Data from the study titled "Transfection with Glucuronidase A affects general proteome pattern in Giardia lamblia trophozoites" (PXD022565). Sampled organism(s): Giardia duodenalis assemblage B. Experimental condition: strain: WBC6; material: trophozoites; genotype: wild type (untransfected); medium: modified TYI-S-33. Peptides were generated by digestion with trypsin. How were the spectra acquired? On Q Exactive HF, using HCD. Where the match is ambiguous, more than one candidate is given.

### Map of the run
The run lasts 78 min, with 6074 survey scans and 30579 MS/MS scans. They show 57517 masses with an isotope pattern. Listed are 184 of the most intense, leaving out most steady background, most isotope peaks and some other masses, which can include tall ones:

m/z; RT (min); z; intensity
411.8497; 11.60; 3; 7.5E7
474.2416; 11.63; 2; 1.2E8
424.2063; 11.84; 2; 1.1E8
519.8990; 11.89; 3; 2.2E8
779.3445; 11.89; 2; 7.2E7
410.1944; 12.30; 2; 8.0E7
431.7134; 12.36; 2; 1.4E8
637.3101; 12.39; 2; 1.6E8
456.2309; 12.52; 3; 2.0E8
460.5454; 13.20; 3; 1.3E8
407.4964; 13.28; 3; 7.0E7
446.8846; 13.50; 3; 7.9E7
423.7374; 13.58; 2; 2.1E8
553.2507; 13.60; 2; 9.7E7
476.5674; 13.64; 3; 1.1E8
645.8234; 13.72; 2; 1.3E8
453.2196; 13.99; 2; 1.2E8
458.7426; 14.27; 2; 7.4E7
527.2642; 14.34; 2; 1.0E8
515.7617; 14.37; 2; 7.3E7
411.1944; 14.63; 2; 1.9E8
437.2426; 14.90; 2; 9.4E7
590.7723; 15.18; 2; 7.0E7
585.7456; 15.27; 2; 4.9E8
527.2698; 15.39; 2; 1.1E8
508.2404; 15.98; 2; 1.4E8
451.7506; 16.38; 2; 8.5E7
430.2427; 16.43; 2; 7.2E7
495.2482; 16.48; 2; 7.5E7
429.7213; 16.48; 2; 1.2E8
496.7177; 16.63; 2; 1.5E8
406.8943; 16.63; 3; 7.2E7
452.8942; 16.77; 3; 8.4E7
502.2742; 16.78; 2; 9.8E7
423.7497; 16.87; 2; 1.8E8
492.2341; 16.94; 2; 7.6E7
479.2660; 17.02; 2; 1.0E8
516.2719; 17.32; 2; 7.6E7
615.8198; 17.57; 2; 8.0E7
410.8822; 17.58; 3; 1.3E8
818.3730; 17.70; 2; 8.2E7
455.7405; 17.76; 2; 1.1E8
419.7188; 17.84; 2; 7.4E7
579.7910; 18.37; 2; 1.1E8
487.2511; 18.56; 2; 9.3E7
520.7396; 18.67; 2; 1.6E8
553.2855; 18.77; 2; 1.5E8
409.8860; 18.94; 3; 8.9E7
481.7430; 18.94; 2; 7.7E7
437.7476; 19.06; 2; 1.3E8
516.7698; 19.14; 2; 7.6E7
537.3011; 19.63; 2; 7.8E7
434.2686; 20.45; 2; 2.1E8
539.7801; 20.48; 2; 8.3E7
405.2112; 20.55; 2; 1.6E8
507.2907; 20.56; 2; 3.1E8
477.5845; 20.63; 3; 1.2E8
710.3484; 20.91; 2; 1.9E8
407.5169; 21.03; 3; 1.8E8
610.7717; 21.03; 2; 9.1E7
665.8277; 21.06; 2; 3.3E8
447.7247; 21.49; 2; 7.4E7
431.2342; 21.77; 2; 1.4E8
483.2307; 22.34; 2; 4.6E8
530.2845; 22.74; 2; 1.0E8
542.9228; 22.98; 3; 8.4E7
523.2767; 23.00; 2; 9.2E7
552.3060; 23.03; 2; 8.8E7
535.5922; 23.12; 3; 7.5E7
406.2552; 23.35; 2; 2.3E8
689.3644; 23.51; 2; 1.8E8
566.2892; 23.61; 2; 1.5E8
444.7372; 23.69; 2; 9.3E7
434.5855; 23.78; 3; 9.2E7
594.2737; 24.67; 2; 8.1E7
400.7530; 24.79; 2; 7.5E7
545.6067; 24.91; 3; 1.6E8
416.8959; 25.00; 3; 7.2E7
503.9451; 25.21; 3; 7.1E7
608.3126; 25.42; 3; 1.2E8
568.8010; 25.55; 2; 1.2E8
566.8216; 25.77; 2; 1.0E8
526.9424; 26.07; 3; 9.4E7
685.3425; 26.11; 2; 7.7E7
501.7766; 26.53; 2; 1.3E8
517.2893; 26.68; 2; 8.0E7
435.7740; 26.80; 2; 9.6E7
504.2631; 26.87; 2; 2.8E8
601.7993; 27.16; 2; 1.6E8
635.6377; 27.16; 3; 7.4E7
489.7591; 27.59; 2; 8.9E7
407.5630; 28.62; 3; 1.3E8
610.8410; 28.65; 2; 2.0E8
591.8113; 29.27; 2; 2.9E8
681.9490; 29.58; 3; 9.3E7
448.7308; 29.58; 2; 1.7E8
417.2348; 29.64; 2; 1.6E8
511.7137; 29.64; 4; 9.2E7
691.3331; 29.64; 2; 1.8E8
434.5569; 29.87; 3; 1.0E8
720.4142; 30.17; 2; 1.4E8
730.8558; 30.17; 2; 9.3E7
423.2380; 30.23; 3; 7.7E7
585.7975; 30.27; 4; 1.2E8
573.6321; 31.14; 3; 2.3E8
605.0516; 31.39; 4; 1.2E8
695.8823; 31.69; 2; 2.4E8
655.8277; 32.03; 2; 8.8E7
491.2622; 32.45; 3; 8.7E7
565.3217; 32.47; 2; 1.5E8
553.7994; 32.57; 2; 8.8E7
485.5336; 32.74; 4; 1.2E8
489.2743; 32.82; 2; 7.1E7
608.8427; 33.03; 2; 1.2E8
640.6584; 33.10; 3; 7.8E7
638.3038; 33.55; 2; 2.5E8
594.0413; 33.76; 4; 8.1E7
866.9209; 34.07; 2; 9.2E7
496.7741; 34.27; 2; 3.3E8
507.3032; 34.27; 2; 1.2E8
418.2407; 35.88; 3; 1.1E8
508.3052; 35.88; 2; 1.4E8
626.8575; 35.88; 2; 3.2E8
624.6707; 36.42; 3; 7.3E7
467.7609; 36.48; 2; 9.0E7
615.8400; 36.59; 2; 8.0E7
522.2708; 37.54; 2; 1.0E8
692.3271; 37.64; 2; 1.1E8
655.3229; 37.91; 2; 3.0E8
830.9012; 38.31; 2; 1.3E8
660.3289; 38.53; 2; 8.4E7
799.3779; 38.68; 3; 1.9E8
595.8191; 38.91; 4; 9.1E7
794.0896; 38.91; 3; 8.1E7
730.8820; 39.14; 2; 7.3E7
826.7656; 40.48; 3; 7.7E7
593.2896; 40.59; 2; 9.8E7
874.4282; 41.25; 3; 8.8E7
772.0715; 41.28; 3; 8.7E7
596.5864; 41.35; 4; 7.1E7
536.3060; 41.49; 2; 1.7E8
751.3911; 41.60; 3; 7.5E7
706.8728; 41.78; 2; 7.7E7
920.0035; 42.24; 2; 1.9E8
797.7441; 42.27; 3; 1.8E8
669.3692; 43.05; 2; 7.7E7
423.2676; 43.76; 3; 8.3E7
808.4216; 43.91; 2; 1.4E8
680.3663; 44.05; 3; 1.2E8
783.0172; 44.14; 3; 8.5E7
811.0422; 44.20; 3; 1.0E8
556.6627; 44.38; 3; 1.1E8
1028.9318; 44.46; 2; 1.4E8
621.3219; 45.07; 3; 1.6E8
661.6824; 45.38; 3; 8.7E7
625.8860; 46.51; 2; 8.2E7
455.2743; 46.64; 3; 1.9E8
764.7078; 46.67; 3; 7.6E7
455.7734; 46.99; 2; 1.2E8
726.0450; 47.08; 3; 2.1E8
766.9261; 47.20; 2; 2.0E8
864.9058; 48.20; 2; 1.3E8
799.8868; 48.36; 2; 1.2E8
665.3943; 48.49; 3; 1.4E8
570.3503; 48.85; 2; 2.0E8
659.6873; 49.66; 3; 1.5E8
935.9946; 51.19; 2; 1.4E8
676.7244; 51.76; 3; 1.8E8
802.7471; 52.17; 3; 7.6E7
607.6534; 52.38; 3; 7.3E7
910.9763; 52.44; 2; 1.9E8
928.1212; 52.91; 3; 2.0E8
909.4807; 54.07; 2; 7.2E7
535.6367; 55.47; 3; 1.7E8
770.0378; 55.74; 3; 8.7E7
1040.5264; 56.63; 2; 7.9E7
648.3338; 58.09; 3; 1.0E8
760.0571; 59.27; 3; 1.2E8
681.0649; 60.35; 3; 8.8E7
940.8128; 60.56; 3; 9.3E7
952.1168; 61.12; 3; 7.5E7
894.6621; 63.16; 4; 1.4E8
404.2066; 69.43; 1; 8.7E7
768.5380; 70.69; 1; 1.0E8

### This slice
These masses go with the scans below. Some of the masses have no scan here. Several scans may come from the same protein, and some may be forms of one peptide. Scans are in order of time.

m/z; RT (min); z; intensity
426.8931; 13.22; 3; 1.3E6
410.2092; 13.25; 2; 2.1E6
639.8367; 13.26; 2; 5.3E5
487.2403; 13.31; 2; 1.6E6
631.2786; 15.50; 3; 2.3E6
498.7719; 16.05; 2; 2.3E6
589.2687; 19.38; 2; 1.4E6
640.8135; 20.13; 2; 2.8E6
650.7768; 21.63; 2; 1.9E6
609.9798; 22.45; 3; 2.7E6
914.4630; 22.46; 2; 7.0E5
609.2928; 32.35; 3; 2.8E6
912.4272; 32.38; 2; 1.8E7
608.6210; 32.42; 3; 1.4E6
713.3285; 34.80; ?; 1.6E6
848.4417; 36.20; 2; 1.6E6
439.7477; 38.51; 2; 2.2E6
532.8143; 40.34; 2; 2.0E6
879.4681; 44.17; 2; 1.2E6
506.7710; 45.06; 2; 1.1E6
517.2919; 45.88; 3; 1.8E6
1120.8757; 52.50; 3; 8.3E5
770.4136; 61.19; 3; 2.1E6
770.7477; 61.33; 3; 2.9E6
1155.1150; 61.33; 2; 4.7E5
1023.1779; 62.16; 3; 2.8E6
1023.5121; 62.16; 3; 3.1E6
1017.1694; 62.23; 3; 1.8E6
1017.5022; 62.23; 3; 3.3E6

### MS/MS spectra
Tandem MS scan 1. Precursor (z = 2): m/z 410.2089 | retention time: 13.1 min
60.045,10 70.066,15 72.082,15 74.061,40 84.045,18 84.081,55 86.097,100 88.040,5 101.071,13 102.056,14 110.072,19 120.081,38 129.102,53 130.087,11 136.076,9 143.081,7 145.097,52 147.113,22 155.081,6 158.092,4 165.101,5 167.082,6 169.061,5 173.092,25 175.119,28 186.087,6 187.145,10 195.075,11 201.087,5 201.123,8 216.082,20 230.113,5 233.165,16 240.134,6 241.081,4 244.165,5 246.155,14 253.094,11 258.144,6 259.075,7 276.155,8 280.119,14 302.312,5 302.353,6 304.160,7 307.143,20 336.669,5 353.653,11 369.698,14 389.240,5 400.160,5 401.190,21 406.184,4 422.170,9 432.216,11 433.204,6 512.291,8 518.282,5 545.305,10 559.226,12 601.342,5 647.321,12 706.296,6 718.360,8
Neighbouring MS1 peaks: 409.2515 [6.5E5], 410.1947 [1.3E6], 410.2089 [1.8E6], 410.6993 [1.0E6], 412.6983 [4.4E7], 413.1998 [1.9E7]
Identified fragments:
y1 +K: 147.113
y2 +E: 276.155
y3 +L: 389.240
y4 +E: 518.282
y5 +E: 647.321
y6 +A: 718.360
b2 +TA: 173.092
y1-H2O: 129.102
y1-NH3: 130.087
y2-H2O: 258.144
b2-H2O: 155.081
a1: 74.061
a2: 145.097
Imm-E-H2O: 84.045
Imm-K-NH3: 84.081
Imm-L/I: 86.097
Imm-E: 102.056
Putative peptide: TAEELEK
Probability correct: 0.99
Close rivals: n/a

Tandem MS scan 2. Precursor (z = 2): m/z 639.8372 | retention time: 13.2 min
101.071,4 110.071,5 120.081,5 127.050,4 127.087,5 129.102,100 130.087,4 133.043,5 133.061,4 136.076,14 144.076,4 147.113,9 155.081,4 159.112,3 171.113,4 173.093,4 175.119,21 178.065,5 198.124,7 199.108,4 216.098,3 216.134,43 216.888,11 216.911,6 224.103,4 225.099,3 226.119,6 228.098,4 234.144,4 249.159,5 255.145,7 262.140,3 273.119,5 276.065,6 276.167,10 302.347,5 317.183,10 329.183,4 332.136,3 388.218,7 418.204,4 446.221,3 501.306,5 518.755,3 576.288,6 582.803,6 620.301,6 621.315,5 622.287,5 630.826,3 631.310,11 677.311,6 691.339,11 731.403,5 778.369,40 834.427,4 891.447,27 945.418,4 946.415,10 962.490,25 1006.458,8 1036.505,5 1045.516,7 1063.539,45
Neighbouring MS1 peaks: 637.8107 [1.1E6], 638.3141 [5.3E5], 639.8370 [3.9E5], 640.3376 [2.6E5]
Identified fragments:
y1 +R: 175.119
y2 +T: 276.167
y5 +NTE: 620.301
y6 +A: 691.339
y7 +S: 778.369
y8 +L: 891.447
y9 +A: 962.490
y10 +T: 1063.539
b2 +SK: 216.134
b3 +T: 317.183
b4 +A: 388.218
b5 +L: 501.306
y10-H2O: 1045.516
b2-H2O: 198.124
b2-NH3: 199.108
prec-H2O++: 630.826
TA-H2O internal: 155.081
TA internal: 173.093
NT internal: 216.098
SAN internal: 273.119
Putative peptide: SKTALSANTETR
Probability correct: 0.99
Close rivals: n/a

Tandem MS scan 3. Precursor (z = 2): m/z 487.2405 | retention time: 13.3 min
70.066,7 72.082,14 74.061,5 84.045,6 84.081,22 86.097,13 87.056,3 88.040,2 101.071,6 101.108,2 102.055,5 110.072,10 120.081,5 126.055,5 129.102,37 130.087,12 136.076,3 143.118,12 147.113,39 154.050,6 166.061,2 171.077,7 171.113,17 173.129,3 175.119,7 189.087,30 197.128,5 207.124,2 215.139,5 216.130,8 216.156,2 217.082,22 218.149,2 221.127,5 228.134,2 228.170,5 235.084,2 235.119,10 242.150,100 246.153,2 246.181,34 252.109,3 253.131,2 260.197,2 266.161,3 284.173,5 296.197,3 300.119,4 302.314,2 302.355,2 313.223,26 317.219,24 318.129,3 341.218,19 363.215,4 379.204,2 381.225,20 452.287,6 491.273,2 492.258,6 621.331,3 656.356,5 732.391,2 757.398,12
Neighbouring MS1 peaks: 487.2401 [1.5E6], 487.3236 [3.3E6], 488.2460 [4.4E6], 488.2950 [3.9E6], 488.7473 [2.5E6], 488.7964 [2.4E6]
Identified fragments:
y1 +K: 147.113
y2 +H: 284.173
y3 +P: 381.225
y5 +FQ: 656.356
y6 +T: 757.398
y6++: 379.204
b2 +SE: 217.082
b3 +T: 318.129
y1-H2O: 129.102
y1-NH3: 130.087
y2-H2O: 266.161
y3-H2O: 363.215
y4-H2O: 491.273
y4-NH3: 492.258
b3-H2O: 300.119
a2: 189.087
Imm-P: 70.066
Imm-T: 74.061
Imm-E-H2O: 84.045
Imm-K-NH3: 84.081
Imm-Q: 101.071
Imm-K: 101.108
Imm-E: 102.055
Imm-H: 110.072
Imm-F: 120.081
Putative peptide: SETFQPHK
Probability correct: 0.99
Close rivals: n/a

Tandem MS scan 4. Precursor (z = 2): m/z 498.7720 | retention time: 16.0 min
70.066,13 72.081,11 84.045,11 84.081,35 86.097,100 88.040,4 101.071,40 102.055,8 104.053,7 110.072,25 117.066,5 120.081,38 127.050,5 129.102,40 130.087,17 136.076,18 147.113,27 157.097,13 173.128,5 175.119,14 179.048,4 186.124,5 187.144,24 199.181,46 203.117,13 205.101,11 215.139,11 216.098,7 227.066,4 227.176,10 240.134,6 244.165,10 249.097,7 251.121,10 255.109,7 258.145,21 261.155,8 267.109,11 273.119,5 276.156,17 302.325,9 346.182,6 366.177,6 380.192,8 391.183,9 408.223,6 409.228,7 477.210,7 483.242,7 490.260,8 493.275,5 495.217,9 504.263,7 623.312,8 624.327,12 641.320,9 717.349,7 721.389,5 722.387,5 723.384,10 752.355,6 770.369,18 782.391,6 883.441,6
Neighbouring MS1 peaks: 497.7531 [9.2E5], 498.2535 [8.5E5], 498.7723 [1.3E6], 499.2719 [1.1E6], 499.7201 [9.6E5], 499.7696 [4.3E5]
Identified fragments:
y1 +K: 147.113
y2 +E: 276.156
y3 +D: 391.183
y4 +I: 504.263
y5 +H: 641.320
y6 +E: 770.369
y7 +I: 883.441
b2 +II: 227.176
b4 +EH: 493.275
b6 +ID: 721.389
y1-H2O: 129.102
y1-NH3: 130.087
y2-H2O: 258.145
y5-H2O: 623.312
y6-H2O: 752.355
a2: 199.181
prec-NH3++: 490.260
HID internal: 366.177
IEH internal: 380.192
EHID internal: 495.217
Imm-E-H2O: 84.045
Imm-K-NH3: 84.081
Imm-L/I: 86.097
Imm-D: 88.040
Imm-E: 102.055
Imm-H: 110.072
Putative peptide: IIEHIDEK
Probability correct: 0.99
Close rivals: n/a
Apparently also in the isolation window: GSQVSQFGGK, 2+, precursor 497.75. Ions: y3 261.155, b3 273.119, y4 408.223, y7 722.387

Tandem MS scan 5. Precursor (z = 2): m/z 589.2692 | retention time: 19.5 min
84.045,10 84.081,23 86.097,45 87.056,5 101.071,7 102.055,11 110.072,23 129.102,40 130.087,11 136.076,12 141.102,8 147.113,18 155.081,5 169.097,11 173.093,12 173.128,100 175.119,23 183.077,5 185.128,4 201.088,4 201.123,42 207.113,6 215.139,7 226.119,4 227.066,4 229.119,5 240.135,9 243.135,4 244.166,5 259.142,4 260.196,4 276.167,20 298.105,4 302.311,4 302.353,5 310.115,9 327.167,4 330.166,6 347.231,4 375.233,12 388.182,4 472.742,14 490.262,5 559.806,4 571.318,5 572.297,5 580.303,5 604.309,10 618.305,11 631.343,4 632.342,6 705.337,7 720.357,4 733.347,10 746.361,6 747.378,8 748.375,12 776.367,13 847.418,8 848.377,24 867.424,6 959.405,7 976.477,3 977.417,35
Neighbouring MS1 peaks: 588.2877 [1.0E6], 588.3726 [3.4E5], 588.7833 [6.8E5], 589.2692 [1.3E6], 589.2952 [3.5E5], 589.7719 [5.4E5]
Identified fragments:
y1 +R: 175.119
y3 +SL: 375.233
y4 +D: 490.262
y5 +N: 604.309
y6 +E: 733.347
y7 +D: 848.377
y8 +E: 977.417
b2 +SL: 201.123
b3 +E: 330.166
y8-H2O: 959.405
a2: 173.128
LE-CO internal: 215.139
LE internal: 243.135
Imm-E-H2O: 84.045
Imm-L/I: 86.097
Imm-N: 87.056
Imm-E: 102.055
Putative peptide: SLEDENDSLR
Probability correct: 0.99
Close rivals: n/a

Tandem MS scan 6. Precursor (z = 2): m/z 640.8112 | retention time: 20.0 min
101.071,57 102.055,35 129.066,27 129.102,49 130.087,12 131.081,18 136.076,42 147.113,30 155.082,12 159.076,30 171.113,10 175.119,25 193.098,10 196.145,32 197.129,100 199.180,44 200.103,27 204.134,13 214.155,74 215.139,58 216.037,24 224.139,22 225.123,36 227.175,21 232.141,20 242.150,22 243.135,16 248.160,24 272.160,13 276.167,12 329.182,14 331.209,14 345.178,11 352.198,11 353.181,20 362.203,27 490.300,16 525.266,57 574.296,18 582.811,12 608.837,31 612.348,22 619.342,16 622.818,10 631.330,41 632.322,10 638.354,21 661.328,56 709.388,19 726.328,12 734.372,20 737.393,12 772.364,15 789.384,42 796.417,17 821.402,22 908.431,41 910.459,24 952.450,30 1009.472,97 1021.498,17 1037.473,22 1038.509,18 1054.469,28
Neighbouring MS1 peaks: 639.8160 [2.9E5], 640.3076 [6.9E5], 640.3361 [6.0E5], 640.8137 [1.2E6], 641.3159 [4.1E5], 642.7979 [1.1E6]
Identified fragments:
y1 +R: 175.119
y2 +G: 232.141
y3 +V: 331.209
y5 +NE: 574.296
y6 +S: 661.328
y7 +Q: 789.384
y8 +Y: 952.450
y9 +G: 1009.472
b2 +SA: 159.076
b3 +I: 272.160
b4 +G: 329.182
y7-NH3: 772.364
a2: 131.081
Imm-Q: 101.071
Imm-E: 102.055
Imm-Y: 136.076
Putative peptide: SAIGYQSNEVGR
Probability correct: 0.90
Close rivals: n/a
Apparently also in the isolation window: QIQNSAIYNTK, 2+, precursor 640.34. Ions: y1 147.113, b2 242.150, y2 248.160, y3 362.203, y4 525.266, y5 638.354, y6 709.388, y7 796.417, y8 910.459

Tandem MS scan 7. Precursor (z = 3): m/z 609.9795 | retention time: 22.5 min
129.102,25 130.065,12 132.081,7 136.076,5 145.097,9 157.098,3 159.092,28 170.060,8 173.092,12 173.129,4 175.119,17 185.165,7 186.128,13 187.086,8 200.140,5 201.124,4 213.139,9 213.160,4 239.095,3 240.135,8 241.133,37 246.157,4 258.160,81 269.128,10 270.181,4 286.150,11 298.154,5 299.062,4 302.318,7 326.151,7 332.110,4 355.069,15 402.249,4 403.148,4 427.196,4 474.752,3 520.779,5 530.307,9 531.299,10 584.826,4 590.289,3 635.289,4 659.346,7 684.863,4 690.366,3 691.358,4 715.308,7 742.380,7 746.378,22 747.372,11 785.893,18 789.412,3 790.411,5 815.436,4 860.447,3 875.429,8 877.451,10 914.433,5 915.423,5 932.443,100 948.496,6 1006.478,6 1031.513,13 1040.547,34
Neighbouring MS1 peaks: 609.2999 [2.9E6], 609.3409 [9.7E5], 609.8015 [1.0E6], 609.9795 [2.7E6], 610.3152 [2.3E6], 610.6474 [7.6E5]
Identified fragments:
y1 +R: 175.119
y2 +A: 246.157
y7: 815.436
y9 +PQ: 1040.547
y9++: 520.779
y10++ +K: 584.826
y12++ +EA: 684.863
y13++ +D: 742.380
y14++ +S: 785.893
y16-NH3++: 877.451
b3-H2O: 240.135
Putative peptide: GSLSDEAKPQAEQQLAR
Probability correct: 0.99
Close rivals: n/a
Apparently also in the isolation window: WVGESEQNIR, 2+, precursor 609.30. Ions: y3 402.249, y4 530.307, y5 659.346, y6 746.378, y8 932.443, y9 1031.513

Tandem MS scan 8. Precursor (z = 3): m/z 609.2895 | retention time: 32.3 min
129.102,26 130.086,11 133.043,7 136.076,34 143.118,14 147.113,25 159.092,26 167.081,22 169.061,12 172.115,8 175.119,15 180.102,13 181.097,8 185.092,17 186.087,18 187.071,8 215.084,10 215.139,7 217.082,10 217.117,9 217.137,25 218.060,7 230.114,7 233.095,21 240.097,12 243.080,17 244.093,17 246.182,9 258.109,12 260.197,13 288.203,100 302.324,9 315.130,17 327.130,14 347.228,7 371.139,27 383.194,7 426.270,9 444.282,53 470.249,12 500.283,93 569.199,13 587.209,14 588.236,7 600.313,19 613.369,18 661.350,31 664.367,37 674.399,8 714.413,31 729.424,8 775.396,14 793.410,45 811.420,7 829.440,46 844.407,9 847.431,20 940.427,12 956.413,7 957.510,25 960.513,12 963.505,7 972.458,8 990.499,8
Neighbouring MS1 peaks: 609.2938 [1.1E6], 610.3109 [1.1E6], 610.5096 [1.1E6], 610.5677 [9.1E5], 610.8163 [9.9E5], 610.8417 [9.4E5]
Identified fragments:
y1 +K: 147.113
y2 +V: 246.182
y3 +T: 347.228
y4 +P: 444.282
y6 +GY: 664.367
y7 +E: 793.410
y9 +GI: 963.505
b2 +AN: 186.087
b3 +E: 315.130
y1-H2O: 129.102
y1-NH3: 130.086
y4-H2O: 426.270
y7-H2O: 775.396
b2-NH3: 169.061
Imm-C(cam): 133.043
Imm-Y: 136.076
Putative peptide: ANELC[+57.0215]GSEGIEGYPTVK via the M+2 peak
Probability correct: 0.99
Close rivals: n/a

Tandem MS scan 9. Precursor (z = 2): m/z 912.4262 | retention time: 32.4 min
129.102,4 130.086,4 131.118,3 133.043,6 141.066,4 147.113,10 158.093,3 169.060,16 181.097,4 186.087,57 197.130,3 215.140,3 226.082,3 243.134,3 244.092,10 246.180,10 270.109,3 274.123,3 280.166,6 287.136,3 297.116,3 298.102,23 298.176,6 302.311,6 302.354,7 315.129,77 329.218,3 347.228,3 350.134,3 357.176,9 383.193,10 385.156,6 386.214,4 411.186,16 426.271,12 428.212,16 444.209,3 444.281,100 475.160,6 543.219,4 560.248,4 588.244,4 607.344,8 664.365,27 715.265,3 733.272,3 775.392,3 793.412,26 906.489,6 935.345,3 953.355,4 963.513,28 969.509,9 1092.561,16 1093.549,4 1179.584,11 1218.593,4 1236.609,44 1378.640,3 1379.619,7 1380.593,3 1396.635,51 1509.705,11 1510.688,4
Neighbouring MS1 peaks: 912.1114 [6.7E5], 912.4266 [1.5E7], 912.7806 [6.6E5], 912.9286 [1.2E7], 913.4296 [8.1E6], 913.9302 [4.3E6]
Identified fragments:
y1 +K: 147.113
y2 +V: 246.180
y3 +T: 347.228
y4 +P: 444.281
y5 +Y: 607.344
y6 +G: 664.365
y7 +E: 793.412
y8 +I: 906.489
y9 +G: 963.513
y10 +E: 1092.561
y11 +S: 1179.584
y12 +G: 1236.609
y13 +C[+57.0215]: 1396.635
y14 +L: 1509.705
b2 +AN: 186.087
b3 +E: 315.129
b4 +L: 428.212
b5 +C[+57.0215]: 588.244
y1-H2O: 129.102
y1-NH3: 130.086
y3-H2O: 329.218
y4-H2O: 426.271
y7-H2O: 775.392
y12-H2O: 1218.593
y13-H2O: 1378.640
y13-NH3: 1379.619
b2-NH3: 169.060
b3-H2O: 297.116
b3-NH3: 298.102
b4-NH3: 411.186
b7-NH3: 715.265
a2: 158.093
a3: 287.136
a5: 560.248
EL-CO internal: 215.140
NE-H2O internal: 226.082
EL internal: 243.134
NE internal: 244.092
LC[+57.0215] internal: 274.123
PTV-H2O internal: 280.166
PTV internal: 298.176
EGY internal: 350.134
NEL internal: 357.176
Imm-C(cam): 133.043
Putative peptide: ANELC[+57.0215]GSEGIEGYPTVK
Probability correct: 0.99
Close rivals: n/a

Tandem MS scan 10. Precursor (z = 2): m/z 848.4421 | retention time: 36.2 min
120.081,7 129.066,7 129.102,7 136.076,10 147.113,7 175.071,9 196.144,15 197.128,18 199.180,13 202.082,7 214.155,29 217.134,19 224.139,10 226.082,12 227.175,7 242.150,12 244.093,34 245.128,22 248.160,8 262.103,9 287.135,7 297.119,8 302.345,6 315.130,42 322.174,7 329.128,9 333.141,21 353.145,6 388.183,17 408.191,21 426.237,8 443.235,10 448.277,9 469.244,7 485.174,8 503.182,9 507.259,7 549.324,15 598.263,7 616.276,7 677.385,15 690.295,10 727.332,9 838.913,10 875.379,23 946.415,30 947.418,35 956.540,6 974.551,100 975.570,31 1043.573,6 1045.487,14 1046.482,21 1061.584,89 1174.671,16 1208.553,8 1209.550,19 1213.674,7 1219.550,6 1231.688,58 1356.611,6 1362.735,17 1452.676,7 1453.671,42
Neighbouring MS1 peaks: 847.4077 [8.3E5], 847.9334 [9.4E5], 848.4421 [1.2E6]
Identified fragments:
y1 +K: 147.113
y2 +T: 248.160
y4 +SL: 448.277
y5 +T: 549.324
y6 +Q: 677.385
y9 +PSI: 974.551
y10 +S: 1061.584
y11 +L: 1174.671
y12 +G: 1231.688
y13 +M: 1362.735
b2 +SS: 175.071
b3 +S: 262.103
b4 +A: 333.141
y1-H2O: 129.102
y9-H2O: 956.540
y10-H2O: 1043.573
y12-H2O: 1213.674
b3-H2O: 244.093
b4-H2O: 315.130
b7-H2O: 616.276
IQ-CO internal: 214.155
IQ internal: 242.150
PSIQ internal: 426.237
Putative peptide: SSSAMGLSPSIQTSLTK via the M+1 peak
Probability correct: 0.90
Close rivals: n/a

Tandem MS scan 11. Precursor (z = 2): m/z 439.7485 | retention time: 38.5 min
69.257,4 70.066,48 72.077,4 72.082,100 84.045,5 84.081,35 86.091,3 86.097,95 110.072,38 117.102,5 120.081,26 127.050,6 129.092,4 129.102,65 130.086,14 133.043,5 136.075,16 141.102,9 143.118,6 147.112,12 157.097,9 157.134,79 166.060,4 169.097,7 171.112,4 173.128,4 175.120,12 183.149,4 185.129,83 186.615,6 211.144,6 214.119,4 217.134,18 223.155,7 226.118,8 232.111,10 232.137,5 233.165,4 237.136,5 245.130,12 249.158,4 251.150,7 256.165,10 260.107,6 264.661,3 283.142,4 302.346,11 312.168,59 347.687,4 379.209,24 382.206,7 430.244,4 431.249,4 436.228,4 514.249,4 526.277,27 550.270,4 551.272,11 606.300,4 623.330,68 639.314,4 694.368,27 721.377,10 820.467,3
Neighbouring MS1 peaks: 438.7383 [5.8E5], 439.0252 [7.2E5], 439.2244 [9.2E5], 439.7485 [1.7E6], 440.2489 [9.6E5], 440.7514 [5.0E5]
Identified fragments:
y1 +R: 175.120
y2 +G: 232.137
y3 +F: 379.209
y4 +F: 526.277
y5 +P: 623.330
y5++: 312.168
y6 +A: 694.368
y6++: 347.687
b2 +AL: 185.129
b3 +A: 256.165
y5-NH3: 606.300
a2: 157.134
AP-CO internal: 141.102
AP internal: 169.097
PF-CO internal: 217.134
PF internal: 245.130
Imm-P: 70.066
Imm-L/I: 86.097
Imm-F: 120.081
Putative peptide: ALAPFFGR
Probability correct: 0.99
Close rivals: n/a

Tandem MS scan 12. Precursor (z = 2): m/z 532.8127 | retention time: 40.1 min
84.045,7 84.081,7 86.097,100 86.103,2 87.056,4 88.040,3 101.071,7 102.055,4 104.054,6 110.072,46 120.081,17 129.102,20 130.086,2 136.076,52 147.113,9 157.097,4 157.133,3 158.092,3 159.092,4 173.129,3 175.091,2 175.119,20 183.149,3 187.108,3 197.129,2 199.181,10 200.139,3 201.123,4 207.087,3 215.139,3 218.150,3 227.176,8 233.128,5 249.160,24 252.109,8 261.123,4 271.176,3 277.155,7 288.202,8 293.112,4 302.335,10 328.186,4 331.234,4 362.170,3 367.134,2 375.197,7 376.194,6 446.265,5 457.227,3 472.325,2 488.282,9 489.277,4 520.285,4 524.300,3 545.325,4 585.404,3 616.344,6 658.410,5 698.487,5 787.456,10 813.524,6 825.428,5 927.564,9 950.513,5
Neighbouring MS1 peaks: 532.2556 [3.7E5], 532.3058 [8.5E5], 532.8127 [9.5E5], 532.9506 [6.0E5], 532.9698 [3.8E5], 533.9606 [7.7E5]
Identified fragments:
y1 +R: 175.119
y2 +L: 288.202
y4 +AI: 472.325
y5 +L: 585.404
y6 +L: 698.487
y7 +D: 813.524
y8 +N: 927.564
b2 +HN: 252.109
b3 +D: 367.134
y1-NH3: 158.092
y2-NH3: 271.176
prec-NH3++: 524.300
Imm-L/I: 86.097
Imm-N: 87.056
Imm-D: 88.040
Imm-H: 110.072
Putative peptide: HNDLLAILR
Probability correct: 0.99
Close rivals: n/a
Apparently also in the isolation window: IYELVDLAK, 2+, precursor 532.31. Ions: y1 147.113, y2 218.150, b2 277.155, y3 331.234, y5 545.325, y6 658.410, y7 787.456, y8 950.513

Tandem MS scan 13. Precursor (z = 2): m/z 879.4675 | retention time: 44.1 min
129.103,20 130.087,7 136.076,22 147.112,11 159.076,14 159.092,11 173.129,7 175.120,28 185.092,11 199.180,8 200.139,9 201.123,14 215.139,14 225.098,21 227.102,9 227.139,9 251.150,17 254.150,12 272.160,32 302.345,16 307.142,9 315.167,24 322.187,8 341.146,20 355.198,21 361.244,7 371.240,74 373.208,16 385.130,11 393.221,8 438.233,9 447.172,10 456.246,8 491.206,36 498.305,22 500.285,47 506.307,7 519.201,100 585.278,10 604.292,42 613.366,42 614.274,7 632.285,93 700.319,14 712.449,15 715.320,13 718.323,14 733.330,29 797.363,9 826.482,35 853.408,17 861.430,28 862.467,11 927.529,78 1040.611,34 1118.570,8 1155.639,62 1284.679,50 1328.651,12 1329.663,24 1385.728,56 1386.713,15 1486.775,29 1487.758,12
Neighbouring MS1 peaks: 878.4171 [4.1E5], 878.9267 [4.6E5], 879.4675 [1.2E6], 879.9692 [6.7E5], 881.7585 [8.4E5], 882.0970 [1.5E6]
Identified fragments:
y1 +R: 175.120
y3 +PV: 371.240
y4 +E: 500.285
y5 +I: 613.366
y7 +NV: 826.482
y8 +T: 927.529
y9 +I: 1040.611
y10 +D: 1155.639
y11 +E: 1284.679
y12 +T: 1385.728
y13 +T: 1486.775
b2 +TG: 159.076
b3 +L: 272.160
b4 +T: 373.208
b7 +TED: 718.323
b3-H2O: 254.150
b4-H2O: 355.198
b5-H2O: 456.246
b7-H2O: 700.319
LT internal: 215.139
EP internal: 227.102
TNV internal: 315.167
TTED internal: 447.172
Putative peptide: TGLTTEDITNVIEPVR
Probability correct: 0.99
Close rivals: n/a

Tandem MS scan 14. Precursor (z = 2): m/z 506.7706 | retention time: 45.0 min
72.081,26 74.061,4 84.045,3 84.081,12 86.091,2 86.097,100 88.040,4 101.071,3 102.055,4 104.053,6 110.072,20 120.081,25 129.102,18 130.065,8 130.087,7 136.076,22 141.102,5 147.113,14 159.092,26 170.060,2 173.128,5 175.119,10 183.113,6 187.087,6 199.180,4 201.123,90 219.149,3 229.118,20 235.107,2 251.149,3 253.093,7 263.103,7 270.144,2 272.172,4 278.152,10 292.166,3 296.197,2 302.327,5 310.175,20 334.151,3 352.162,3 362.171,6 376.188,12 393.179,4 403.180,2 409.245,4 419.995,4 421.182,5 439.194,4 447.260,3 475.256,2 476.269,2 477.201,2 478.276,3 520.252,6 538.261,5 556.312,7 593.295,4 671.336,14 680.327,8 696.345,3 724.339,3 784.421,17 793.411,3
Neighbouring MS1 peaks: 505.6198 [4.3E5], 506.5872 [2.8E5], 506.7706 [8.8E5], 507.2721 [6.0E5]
Identified fragments:
y1 +K: 147.113
y2 +Y: 310.175
y3 +V: 409.245
y4 +F: 556.312
y5 +D: 671.336
y6 +I: 784.421
b2 +DL: 229.118
y1-H2O: 129.102
y1-NH3: 130.087
y2-H2O: 292.166
y4-NH3++: 270.144
a1: 88.040
a2: 201.123
DF-CO internal: 235.107
DF internal: 263.103
DFV internal: 362.171
IDF internal: 376.188
IDFV internal: 475.256
Imm-V: 72.081
Imm-K-NH3: 84.081
Imm-L/I: 86.097
Imm-F: 120.081
Imm-Y: 136.076
Putative peptide: DLIDFVYK
Probability correct: 0.99
Close rivals: n/a

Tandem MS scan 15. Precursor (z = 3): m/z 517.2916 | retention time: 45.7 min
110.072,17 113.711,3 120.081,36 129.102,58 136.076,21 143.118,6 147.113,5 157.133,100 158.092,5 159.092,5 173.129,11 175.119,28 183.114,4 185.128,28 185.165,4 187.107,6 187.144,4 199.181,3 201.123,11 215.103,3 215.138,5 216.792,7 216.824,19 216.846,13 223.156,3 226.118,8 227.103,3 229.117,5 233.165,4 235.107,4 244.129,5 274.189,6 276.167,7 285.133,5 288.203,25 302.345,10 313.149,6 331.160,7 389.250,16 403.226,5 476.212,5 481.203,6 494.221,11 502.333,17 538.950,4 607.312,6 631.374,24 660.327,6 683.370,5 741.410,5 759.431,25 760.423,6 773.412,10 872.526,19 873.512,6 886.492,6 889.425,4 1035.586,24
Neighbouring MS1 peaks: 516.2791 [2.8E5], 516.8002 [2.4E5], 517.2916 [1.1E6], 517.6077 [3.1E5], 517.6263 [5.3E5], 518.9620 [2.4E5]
Identified fragments:
y1 +R: 175.119
y2 +T: 276.167
y3 +L: 389.250
y4 +L: 502.333
y5 +E: 631.374
y6 +Q: 759.431
y7 +I: 872.526
y8 +Y: 1035.586
y11++ +SDK: 683.370
b2 +AL: 185.128
y1-NH3: 158.092
b6-H2O: 660.327
b6-NH3++: 331.160
b7-H2O: 773.412
a2: 157.133
LS-CO internal: 173.129
LS-H2O internal: 183.114
LT-CO internal: 187.144
LS internal: 201.123
LT internal: 215.138
DK internal: 244.129
SDKY internal: 494.221
Imm-Y: 136.076
Putative peptide: ALSDKYIQELLTR
Probability correct: 0.99
Close rivals: n/a

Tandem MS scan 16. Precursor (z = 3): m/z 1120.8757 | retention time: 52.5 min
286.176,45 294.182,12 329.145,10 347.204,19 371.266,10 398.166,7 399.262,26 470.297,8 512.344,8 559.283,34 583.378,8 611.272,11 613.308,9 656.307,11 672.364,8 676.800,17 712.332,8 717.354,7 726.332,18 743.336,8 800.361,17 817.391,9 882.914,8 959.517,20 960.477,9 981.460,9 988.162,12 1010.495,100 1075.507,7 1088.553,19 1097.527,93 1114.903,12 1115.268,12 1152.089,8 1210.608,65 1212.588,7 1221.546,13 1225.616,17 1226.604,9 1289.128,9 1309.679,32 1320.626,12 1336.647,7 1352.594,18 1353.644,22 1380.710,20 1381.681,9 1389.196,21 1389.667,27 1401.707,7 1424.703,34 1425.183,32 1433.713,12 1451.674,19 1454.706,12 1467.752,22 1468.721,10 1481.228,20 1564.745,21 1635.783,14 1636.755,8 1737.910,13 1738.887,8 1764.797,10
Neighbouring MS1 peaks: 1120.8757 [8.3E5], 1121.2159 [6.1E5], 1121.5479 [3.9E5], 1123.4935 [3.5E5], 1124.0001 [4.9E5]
Identified fragments:
y5: 656.307
y6 +S: 743.336
y7 +G: 800.361
y9 +PL: 1010.495
y10 +S: 1097.527
y11 +L: 1210.608
y12 +V: 1309.679
y13 +A: 1380.710
y14 +S: 1467.752
b11: 1352.594
b11++: 676.800
b12 +V: 1451.674
b12++: 726.332
b13 +I: 1564.745
b14 +A: 1635.783
b15++ +E: 882.914
b19++: 1075.507
b17-H2O++: 981.460
PPV internal: 294.182
AEQ internal: 329.145
Putative peptide: MPPVRPEWDEDVIAEQSAVLSPLGSSQYMK via the M+1 peak
Probability correct: 0.80
Close rivals: MPPVRPEWDEDVIAEQ[+0.9840]SAVLSPLGSSQYMK [0.10]
The extra dalton could be deamidation or an isotope peak.

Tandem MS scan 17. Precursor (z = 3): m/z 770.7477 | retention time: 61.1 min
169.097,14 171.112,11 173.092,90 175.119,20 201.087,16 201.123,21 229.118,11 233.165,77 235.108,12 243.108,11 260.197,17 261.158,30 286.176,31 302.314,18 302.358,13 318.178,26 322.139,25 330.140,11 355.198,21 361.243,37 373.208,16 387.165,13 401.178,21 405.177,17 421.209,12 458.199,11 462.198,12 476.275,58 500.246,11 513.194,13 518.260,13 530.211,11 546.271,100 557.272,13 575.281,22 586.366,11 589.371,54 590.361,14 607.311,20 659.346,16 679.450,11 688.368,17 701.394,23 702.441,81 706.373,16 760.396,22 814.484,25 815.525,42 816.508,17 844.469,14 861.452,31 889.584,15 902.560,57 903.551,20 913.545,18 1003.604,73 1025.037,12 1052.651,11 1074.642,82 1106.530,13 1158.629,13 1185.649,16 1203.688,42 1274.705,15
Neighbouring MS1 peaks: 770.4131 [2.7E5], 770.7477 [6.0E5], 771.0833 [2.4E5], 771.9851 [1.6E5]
Identified fragments:
y2 +LK: 260.197
y3 +T: 361.243
y4 +D: 476.275
y6 +LL: 702.441
y7 +L: 815.525
y8 +S: 902.560
y9 +T: 1003.604
y10 +A: 1074.642
y11 +E: 1203.688
b2 +TA: 173.092
b3 +L: 286.176
b4 +S: 373.208
b6 +YA: 607.311
b7 +V: 706.373
b4-H2O: 355.198
b5-H2O: 518.260
b7-H2O: 688.368
AV internal: 171.112
AE internal: 201.087
LS internal: 201.123
LD internal: 229.118
YA internal: 235.108
AGN internal: 243.108
SYA internal: 322.139
SAGN internal: 330.140
SYAV internal: 421.209
Putative peptide: TALSYAVSAGNAEATSLLLDTLK via the M+1 peak
Probability correct: 0.98
Close rivals: n/a

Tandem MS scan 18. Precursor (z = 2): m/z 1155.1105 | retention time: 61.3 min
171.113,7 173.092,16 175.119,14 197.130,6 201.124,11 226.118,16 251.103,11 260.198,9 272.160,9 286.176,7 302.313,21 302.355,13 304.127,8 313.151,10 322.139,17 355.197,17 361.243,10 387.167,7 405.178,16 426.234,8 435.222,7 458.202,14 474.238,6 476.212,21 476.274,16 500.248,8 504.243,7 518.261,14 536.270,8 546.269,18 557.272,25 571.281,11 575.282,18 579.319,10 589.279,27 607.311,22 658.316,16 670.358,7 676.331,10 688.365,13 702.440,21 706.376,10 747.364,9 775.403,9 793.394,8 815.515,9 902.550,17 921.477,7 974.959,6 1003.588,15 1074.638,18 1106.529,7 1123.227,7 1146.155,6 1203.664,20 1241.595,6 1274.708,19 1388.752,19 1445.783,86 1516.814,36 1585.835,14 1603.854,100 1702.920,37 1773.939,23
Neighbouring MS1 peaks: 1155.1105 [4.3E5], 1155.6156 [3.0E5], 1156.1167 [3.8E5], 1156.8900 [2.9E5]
Identified fragments:
y2 +LK: 260.198
y3 +T: 361.243
y4 +D: 476.274
y6 +LL: 702.440
y7 +L: 815.515
y8 +S: 902.550
y9 +T: 1003.588
y10 +A: 1074.638
y11 +E: 1203.664
y12 +A: 1274.708
y13 +N: 1388.752
y14 +G: 1445.783
y15 +A: 1516.814
y16 +S: 1603.854
y17 +V: 1702.920
y18 +A: 1773.939
b2 +TA: 173.092
b3 +L: 286.176
b5 +SY: 536.270
b6 +A: 607.311
b7 +V: 706.376
b8 +S: 793.394
b10 +AG: 921.477
b12 +NA: 1106.529
y16-H2O: 1585.835
b4-H2O: 355.197
b5-H2O: 518.261
b7-H2O: 688.365
b8-H2O: 775.403
AV internal: 171.113
LS internal: 201.124
SY internal: 251.103
ALS internal: 272.160
SYA-H2O internal: 304.127
SYA internal: 322.139
ALSY internal: 435.222
Putative peptide: TALSYAVSAGNAEATSLLLDTLK
Probability correct: 0.99
Close rivals: n/a

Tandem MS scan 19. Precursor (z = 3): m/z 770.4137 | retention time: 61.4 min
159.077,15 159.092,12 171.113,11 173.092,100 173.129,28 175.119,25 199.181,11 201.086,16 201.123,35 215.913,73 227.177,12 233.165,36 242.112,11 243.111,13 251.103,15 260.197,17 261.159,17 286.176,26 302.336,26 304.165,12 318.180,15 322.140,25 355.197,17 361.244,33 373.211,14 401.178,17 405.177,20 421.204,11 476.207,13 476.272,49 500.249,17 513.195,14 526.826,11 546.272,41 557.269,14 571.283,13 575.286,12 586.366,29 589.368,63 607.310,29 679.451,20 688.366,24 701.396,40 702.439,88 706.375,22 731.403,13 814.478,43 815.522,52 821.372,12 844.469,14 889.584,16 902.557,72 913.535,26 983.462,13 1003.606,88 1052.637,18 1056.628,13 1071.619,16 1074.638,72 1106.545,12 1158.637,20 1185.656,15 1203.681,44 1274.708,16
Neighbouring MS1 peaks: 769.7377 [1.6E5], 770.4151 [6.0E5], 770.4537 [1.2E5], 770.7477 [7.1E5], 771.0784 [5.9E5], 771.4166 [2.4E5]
Same neutral mass as scan 18, in a different charge state and at about the same time. The peaks in common include that scan's y4, y6, y7, y8, y9, y10, y11 and y12.
Identified fragments:
y2 +LK: 260.197
y3 +T: 361.244
y4 +D: 476.272
y6 +LL: 702.439
y7 +L: 815.522
y8 +S: 902.557
y9 +T: 1003.606
y10 +A: 1074.638
y11 +E: 1203.681
y12 +A: 1274.708
b2 +TA: 173.092
b3 +L: 286.176
b4 +S: 373.211
b6 +YA: 607.310
b7 +V: 706.375
b12: 1106.545
y10-H2O: 1056.628
b4-H2O: 355.197
b7-H2O: 688.366
SA internal: 159.077
AV internal: 171.113
LS-CO internal: 173.129
LL-CO internal: 199.181
AE internal: 201.086
LS internal: 201.123
LL internal: 227.177
AGN internal: 243.111
SY internal: 251.103
SYA internal: 322.140
Putative peptide: TALSYAVSAGNAEATSLLLDTLK
Probability correct: 0.99
Close rivals: n/a

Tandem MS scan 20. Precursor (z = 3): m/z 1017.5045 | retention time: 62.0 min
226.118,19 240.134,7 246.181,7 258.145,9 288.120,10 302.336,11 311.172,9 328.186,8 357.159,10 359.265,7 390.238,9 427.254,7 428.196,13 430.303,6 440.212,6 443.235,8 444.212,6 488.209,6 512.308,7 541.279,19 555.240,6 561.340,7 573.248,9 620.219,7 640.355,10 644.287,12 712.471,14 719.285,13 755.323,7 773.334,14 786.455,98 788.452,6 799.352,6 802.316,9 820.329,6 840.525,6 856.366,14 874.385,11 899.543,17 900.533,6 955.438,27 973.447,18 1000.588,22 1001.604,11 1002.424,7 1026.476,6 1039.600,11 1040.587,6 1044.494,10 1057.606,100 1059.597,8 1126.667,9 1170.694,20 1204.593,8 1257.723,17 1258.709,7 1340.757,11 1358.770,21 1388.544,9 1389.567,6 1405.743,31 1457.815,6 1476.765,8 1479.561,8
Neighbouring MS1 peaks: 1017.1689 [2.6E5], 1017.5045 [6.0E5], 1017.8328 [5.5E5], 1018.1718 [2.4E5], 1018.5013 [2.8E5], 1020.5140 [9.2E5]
Identified fragments:
y2 +VK: 246.181
y3 +L: 359.265
y4 +A: 430.303
y5 +M: 561.340
y7 +PQ: 786.455
y8 +L: 899.543
y9 +T: 1000.588
y10 +G: 1057.606
y11 +L: 1170.694
y12 +S: 1257.723
y13 +T: 1358.770
b3 +GVT: 258.145
b5 +AD: 444.212
b6 +E: 573.248
b7 +A: 644.287
b8 +E: 773.334
b9 +T: 874.385
b10 +V: 973.447
b11 +A: 1044.494
b14 +C[+57.0215]DC[+57.0215]: 1479.561
y10-H2O: 1039.600
y10-NH3: 1040.587
y13-H2O: 1340.757
b3-H2O: 240.134
b4-H2O: 311.172
b6-H2O: 555.240
b8-H2O: 755.323
b9-H2O: 856.366
b10-H2O: 955.438
b11-H2O: 1026.476
PQ internal: 226.118
TAD internal: 288.120
PQM internal: 357.159
PQMA internal: 428.196
PQMAL internal: 541.279
Putative peptide: GVTADEAETVAC[+57.0215]DC[+57.0215]LVTSLGTLPQMALVK via the M+1 peak
Probability correct: 0.99
Close rivals: n/a

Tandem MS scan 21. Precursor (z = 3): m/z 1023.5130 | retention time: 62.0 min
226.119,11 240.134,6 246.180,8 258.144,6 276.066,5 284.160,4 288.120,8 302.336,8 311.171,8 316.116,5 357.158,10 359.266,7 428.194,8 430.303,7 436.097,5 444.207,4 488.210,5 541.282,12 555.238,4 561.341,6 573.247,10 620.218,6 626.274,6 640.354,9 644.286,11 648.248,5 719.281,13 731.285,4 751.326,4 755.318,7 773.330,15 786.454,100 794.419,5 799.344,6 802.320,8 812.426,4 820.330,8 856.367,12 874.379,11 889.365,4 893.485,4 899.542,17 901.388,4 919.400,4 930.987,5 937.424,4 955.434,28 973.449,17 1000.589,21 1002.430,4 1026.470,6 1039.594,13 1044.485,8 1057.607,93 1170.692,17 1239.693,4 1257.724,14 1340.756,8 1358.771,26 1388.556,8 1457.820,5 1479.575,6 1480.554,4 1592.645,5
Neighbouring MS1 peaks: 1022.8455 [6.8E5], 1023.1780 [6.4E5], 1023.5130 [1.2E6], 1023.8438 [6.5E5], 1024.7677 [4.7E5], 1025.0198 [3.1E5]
Identified fragments:
y2 +VK: 246.180
y3 +L: 359.266
y4 +A: 430.303
b3 +GVT: 258.144
b5 +AD: 444.207
b6 +E: 573.247
b7 +A: 644.286
b8 +E: 773.330
b9 +T: 874.379
b10 +V: 973.449
b11 +A: 1044.485
b14 +C[+57.0215]DC[+57.0215]: 1479.575
b15 +L: 1592.645
b3-H2O: 240.134
b4-H2O: 311.171
b6-H2O: 555.238
b7-H2O: 626.274
b8-H2O: 755.318
b9-H2O: 856.367
b10-H2O: 955.434
b11-H2O: 1026.470
TAD internal: 288.120
ADE internal: 316.116
C[+57.0215]DC[+57.0215] internal: 436.097
Putative peptide: GVTADEAETVAC[+57.0215]DC[+57.0215]LVTSLGTLPQM[+15.9949]ALVK via the M+3 peak
Probability correct: 0.85
Close rivals: none of these [0.15]

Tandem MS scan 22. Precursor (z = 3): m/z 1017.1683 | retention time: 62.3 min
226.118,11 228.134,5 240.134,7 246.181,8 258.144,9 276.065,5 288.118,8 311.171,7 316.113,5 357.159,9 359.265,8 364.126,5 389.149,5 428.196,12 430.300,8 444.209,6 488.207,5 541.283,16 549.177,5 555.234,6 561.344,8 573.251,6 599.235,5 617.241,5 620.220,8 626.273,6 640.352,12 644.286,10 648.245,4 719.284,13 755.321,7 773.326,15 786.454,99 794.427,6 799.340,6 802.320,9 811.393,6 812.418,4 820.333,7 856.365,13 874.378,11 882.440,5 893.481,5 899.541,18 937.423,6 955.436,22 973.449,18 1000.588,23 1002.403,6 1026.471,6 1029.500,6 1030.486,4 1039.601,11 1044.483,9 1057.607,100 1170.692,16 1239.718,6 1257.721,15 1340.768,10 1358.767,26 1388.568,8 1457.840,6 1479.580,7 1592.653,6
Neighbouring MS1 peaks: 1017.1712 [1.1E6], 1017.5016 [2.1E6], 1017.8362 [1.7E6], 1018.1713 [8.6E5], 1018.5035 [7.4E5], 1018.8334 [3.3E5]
Identified fragments:
y2 +VK: 246.181
y3 +L: 359.265
y4 +A: 430.300
y5 +M: 561.344
y7 +PQ: 786.454
y8 +L: 899.541
y9 +T: 1000.588
y10 +G: 1057.607
y11 +L: 1170.692
y12 +S: 1257.721
y13 +T: 1358.767
y14 +V: 1457.840
b3 +GVT: 258.144
b5 +AD: 444.209
b6 +E: 573.251
b7 +A: 644.286
b8 +E: 773.326
b9 +T: 874.378
b10 +V: 973.449
b11 +A: 1044.483
b14 +C[+57.0215]DC[+57.0215]: 1479.580
b15 +L: 1592.653
y10-H2O: 1039.601
y12-H2O: 1239.718
y13-H2O: 1340.768
b3-H2O: 240.134
b4-H2O: 311.171
b7-H2O: 626.273
b8-H2O: 755.321
b9-H2O: 856.365
b10-H2O: 955.436
b11-H2O: 1026.471
PQ internal: 226.118
C[+57.0215]D internal: 276.065
TAD internal: 288.118
ADE internal: 316.113
PQM internal: 357.159
DC[+57.0215]L internal: 389.149
PQMA internal: 428.196
PQMAL internal: 541.283
C[+57.0215]DC[+57.0215]L internal: 549.177
PQMALV internal: 640.352
Putative peptide: GVTADEAETVAC[+57.0215]DC[+57.0215]LVTSLGTLPQMALVK
Probability correct: 0.99
Close rivals: n/a

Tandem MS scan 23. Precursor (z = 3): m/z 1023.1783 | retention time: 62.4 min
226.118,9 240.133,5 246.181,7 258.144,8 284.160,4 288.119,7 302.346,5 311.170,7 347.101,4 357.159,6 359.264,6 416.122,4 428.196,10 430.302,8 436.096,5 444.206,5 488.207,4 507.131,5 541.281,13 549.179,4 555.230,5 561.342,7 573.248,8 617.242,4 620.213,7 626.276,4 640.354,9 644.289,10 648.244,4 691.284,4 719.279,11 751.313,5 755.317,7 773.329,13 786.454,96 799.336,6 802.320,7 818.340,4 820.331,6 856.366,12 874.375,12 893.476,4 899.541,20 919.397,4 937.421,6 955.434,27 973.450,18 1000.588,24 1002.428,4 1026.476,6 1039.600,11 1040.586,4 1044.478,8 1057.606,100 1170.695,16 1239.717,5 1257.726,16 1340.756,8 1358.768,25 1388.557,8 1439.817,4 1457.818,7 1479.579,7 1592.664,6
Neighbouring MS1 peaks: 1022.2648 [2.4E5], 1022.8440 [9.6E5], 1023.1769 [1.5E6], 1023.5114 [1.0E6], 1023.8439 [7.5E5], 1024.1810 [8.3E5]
Identified fragments:
y2 +VK: 246.181
y3 +L: 359.264
y4 +A: 430.302
b3 +GVT: 258.144
b5 +AD: 444.206
b6 +E: 573.248
b7 +A: 644.289
b8 +E: 773.329
b9 +T: 874.375
b10 +V: 973.450
b11 +A: 1044.478
b14 +C[+57.0215]DC[+57.0215]: 1479.579
b15 +L: 1592.664
b3-H2O: 240.133
b4-H2O: 311.170
b6-H2O: 555.230
b7-H2O: 626.276
b8-H2O: 755.317
b9-H2O: 856.366
b10-H2O: 955.434
b11-H2O: 1026.476
TAD internal: 288.119
AC[+57.0215]D internal: 347.101
C[+57.0215]DC[+57.0215] internal: 436.096
AC[+57.0215]DC[+57.0215] internal: 507.131
C[+57.0215]DC[+57.0215]L internal: 549.179
Putative peptide: GVTADEAETVAC[+57.0215]DC[+57.0215]LVTSLGTLPQM[+15.9949]ALVK via the M+2 peak
Probability correct: 0.85
Close rivals: none of these [0.15]

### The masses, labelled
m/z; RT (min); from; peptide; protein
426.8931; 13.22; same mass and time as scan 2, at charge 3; SKTALSANTETR; -
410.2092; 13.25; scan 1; TAEELEK; Protein 21.1 (A0A132NSQ9)
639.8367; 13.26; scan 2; SKTALSANTETR; -
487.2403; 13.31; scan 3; SETFQPHK; Protein 21.1 (A0A132NSQ9)
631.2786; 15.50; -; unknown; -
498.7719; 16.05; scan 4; IIEHIDEK; -
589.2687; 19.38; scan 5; SLEDENDSLR; Protein 21.1 (A0A132NSQ9)
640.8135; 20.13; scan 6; SAIGYQSNEVGR; Protein 21.1 (A0A132NSQ9)
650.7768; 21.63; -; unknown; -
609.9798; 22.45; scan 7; GSLSDEAKPQAEQQLAR; Protein 21.1 (A0A132NSQ9)
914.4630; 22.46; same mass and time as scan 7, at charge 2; GSLSDEAKPQAEQQLAR; Protein 21.1 (A0A132NSQ9)
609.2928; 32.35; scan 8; ANELC[+57.0215]GSEGIEGYPTVK via the M+2 peak; -
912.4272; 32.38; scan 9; ANELC[+57.0215]GSEGIEGYPTVK; -
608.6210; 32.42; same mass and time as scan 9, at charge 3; ANELC[+57.0215]GSEGIEGYPTVK; -
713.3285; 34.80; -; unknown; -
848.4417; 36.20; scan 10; SSSAMGLSPSIQTSLTK via the M+1 peak; -
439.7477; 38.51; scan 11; ALAPFFGR; Protein 21.1 (A0A132NSQ9)
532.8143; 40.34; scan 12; HNDLLAILR; Protein 21.1 (A0A132NSQ9)
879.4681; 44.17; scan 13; TGLTTEDITNVIEPVR; -
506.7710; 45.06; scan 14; DLIDFVYK; Protein 21.1 (A0A132NSQ9)
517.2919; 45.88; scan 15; ALSDKYIQELLTR; Protein 21.1 (A0A132NSQ9)
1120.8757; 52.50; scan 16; MPPVRPEWDEDVIAEQSAVLSPLGSSQYMK via the M+1 peak (uncertain); -
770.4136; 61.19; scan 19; TALSYAVSAGNAEATSLLLDTLK; Protein 21.1 (A0A132NSQ9)
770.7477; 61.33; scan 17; TALSYAVSAGNAEATSLLLDTLK via the M+1 peak; Protein 21.1 (A0A132NSQ9)
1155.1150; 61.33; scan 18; TALSYAVSAGNAEATSLLLDTLK; Protein 21.1 (A0A132NSQ9)
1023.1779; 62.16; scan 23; GVTADEAETVAC[+57.0215]DC[+57.0215]LVTSLGTLPQM[+15.9949]ALVK via the M+2 peak; -
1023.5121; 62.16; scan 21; GVTADEAETVAC[+57.0215]DC[+57.0215]LVTSLGTLPQM[+15.9949]ALVK via the M+3 peak; -
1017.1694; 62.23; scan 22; GVTADEAETVAC[+57.0215]DC[+57.0215]LVTSLGTLPQMALVK; -
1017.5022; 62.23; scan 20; GVTADEAETVAC[+57.0215]DC[+57.0215]LVTSLGTLPQMALVK via the M+1 peak; -

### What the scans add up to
- Scans 1, 3, 5, 6, 7, 11, 12, 14, 15, 17, 18 and 19: 10 peptides of Protein 21.1 (QR46_2856, A0A132NSQ9). These scans cover residues 123-130, 138-160, 269-276, 313-321, 325-344, 546-552, 616-632, 635-644 and 688-700 of its 831 residues.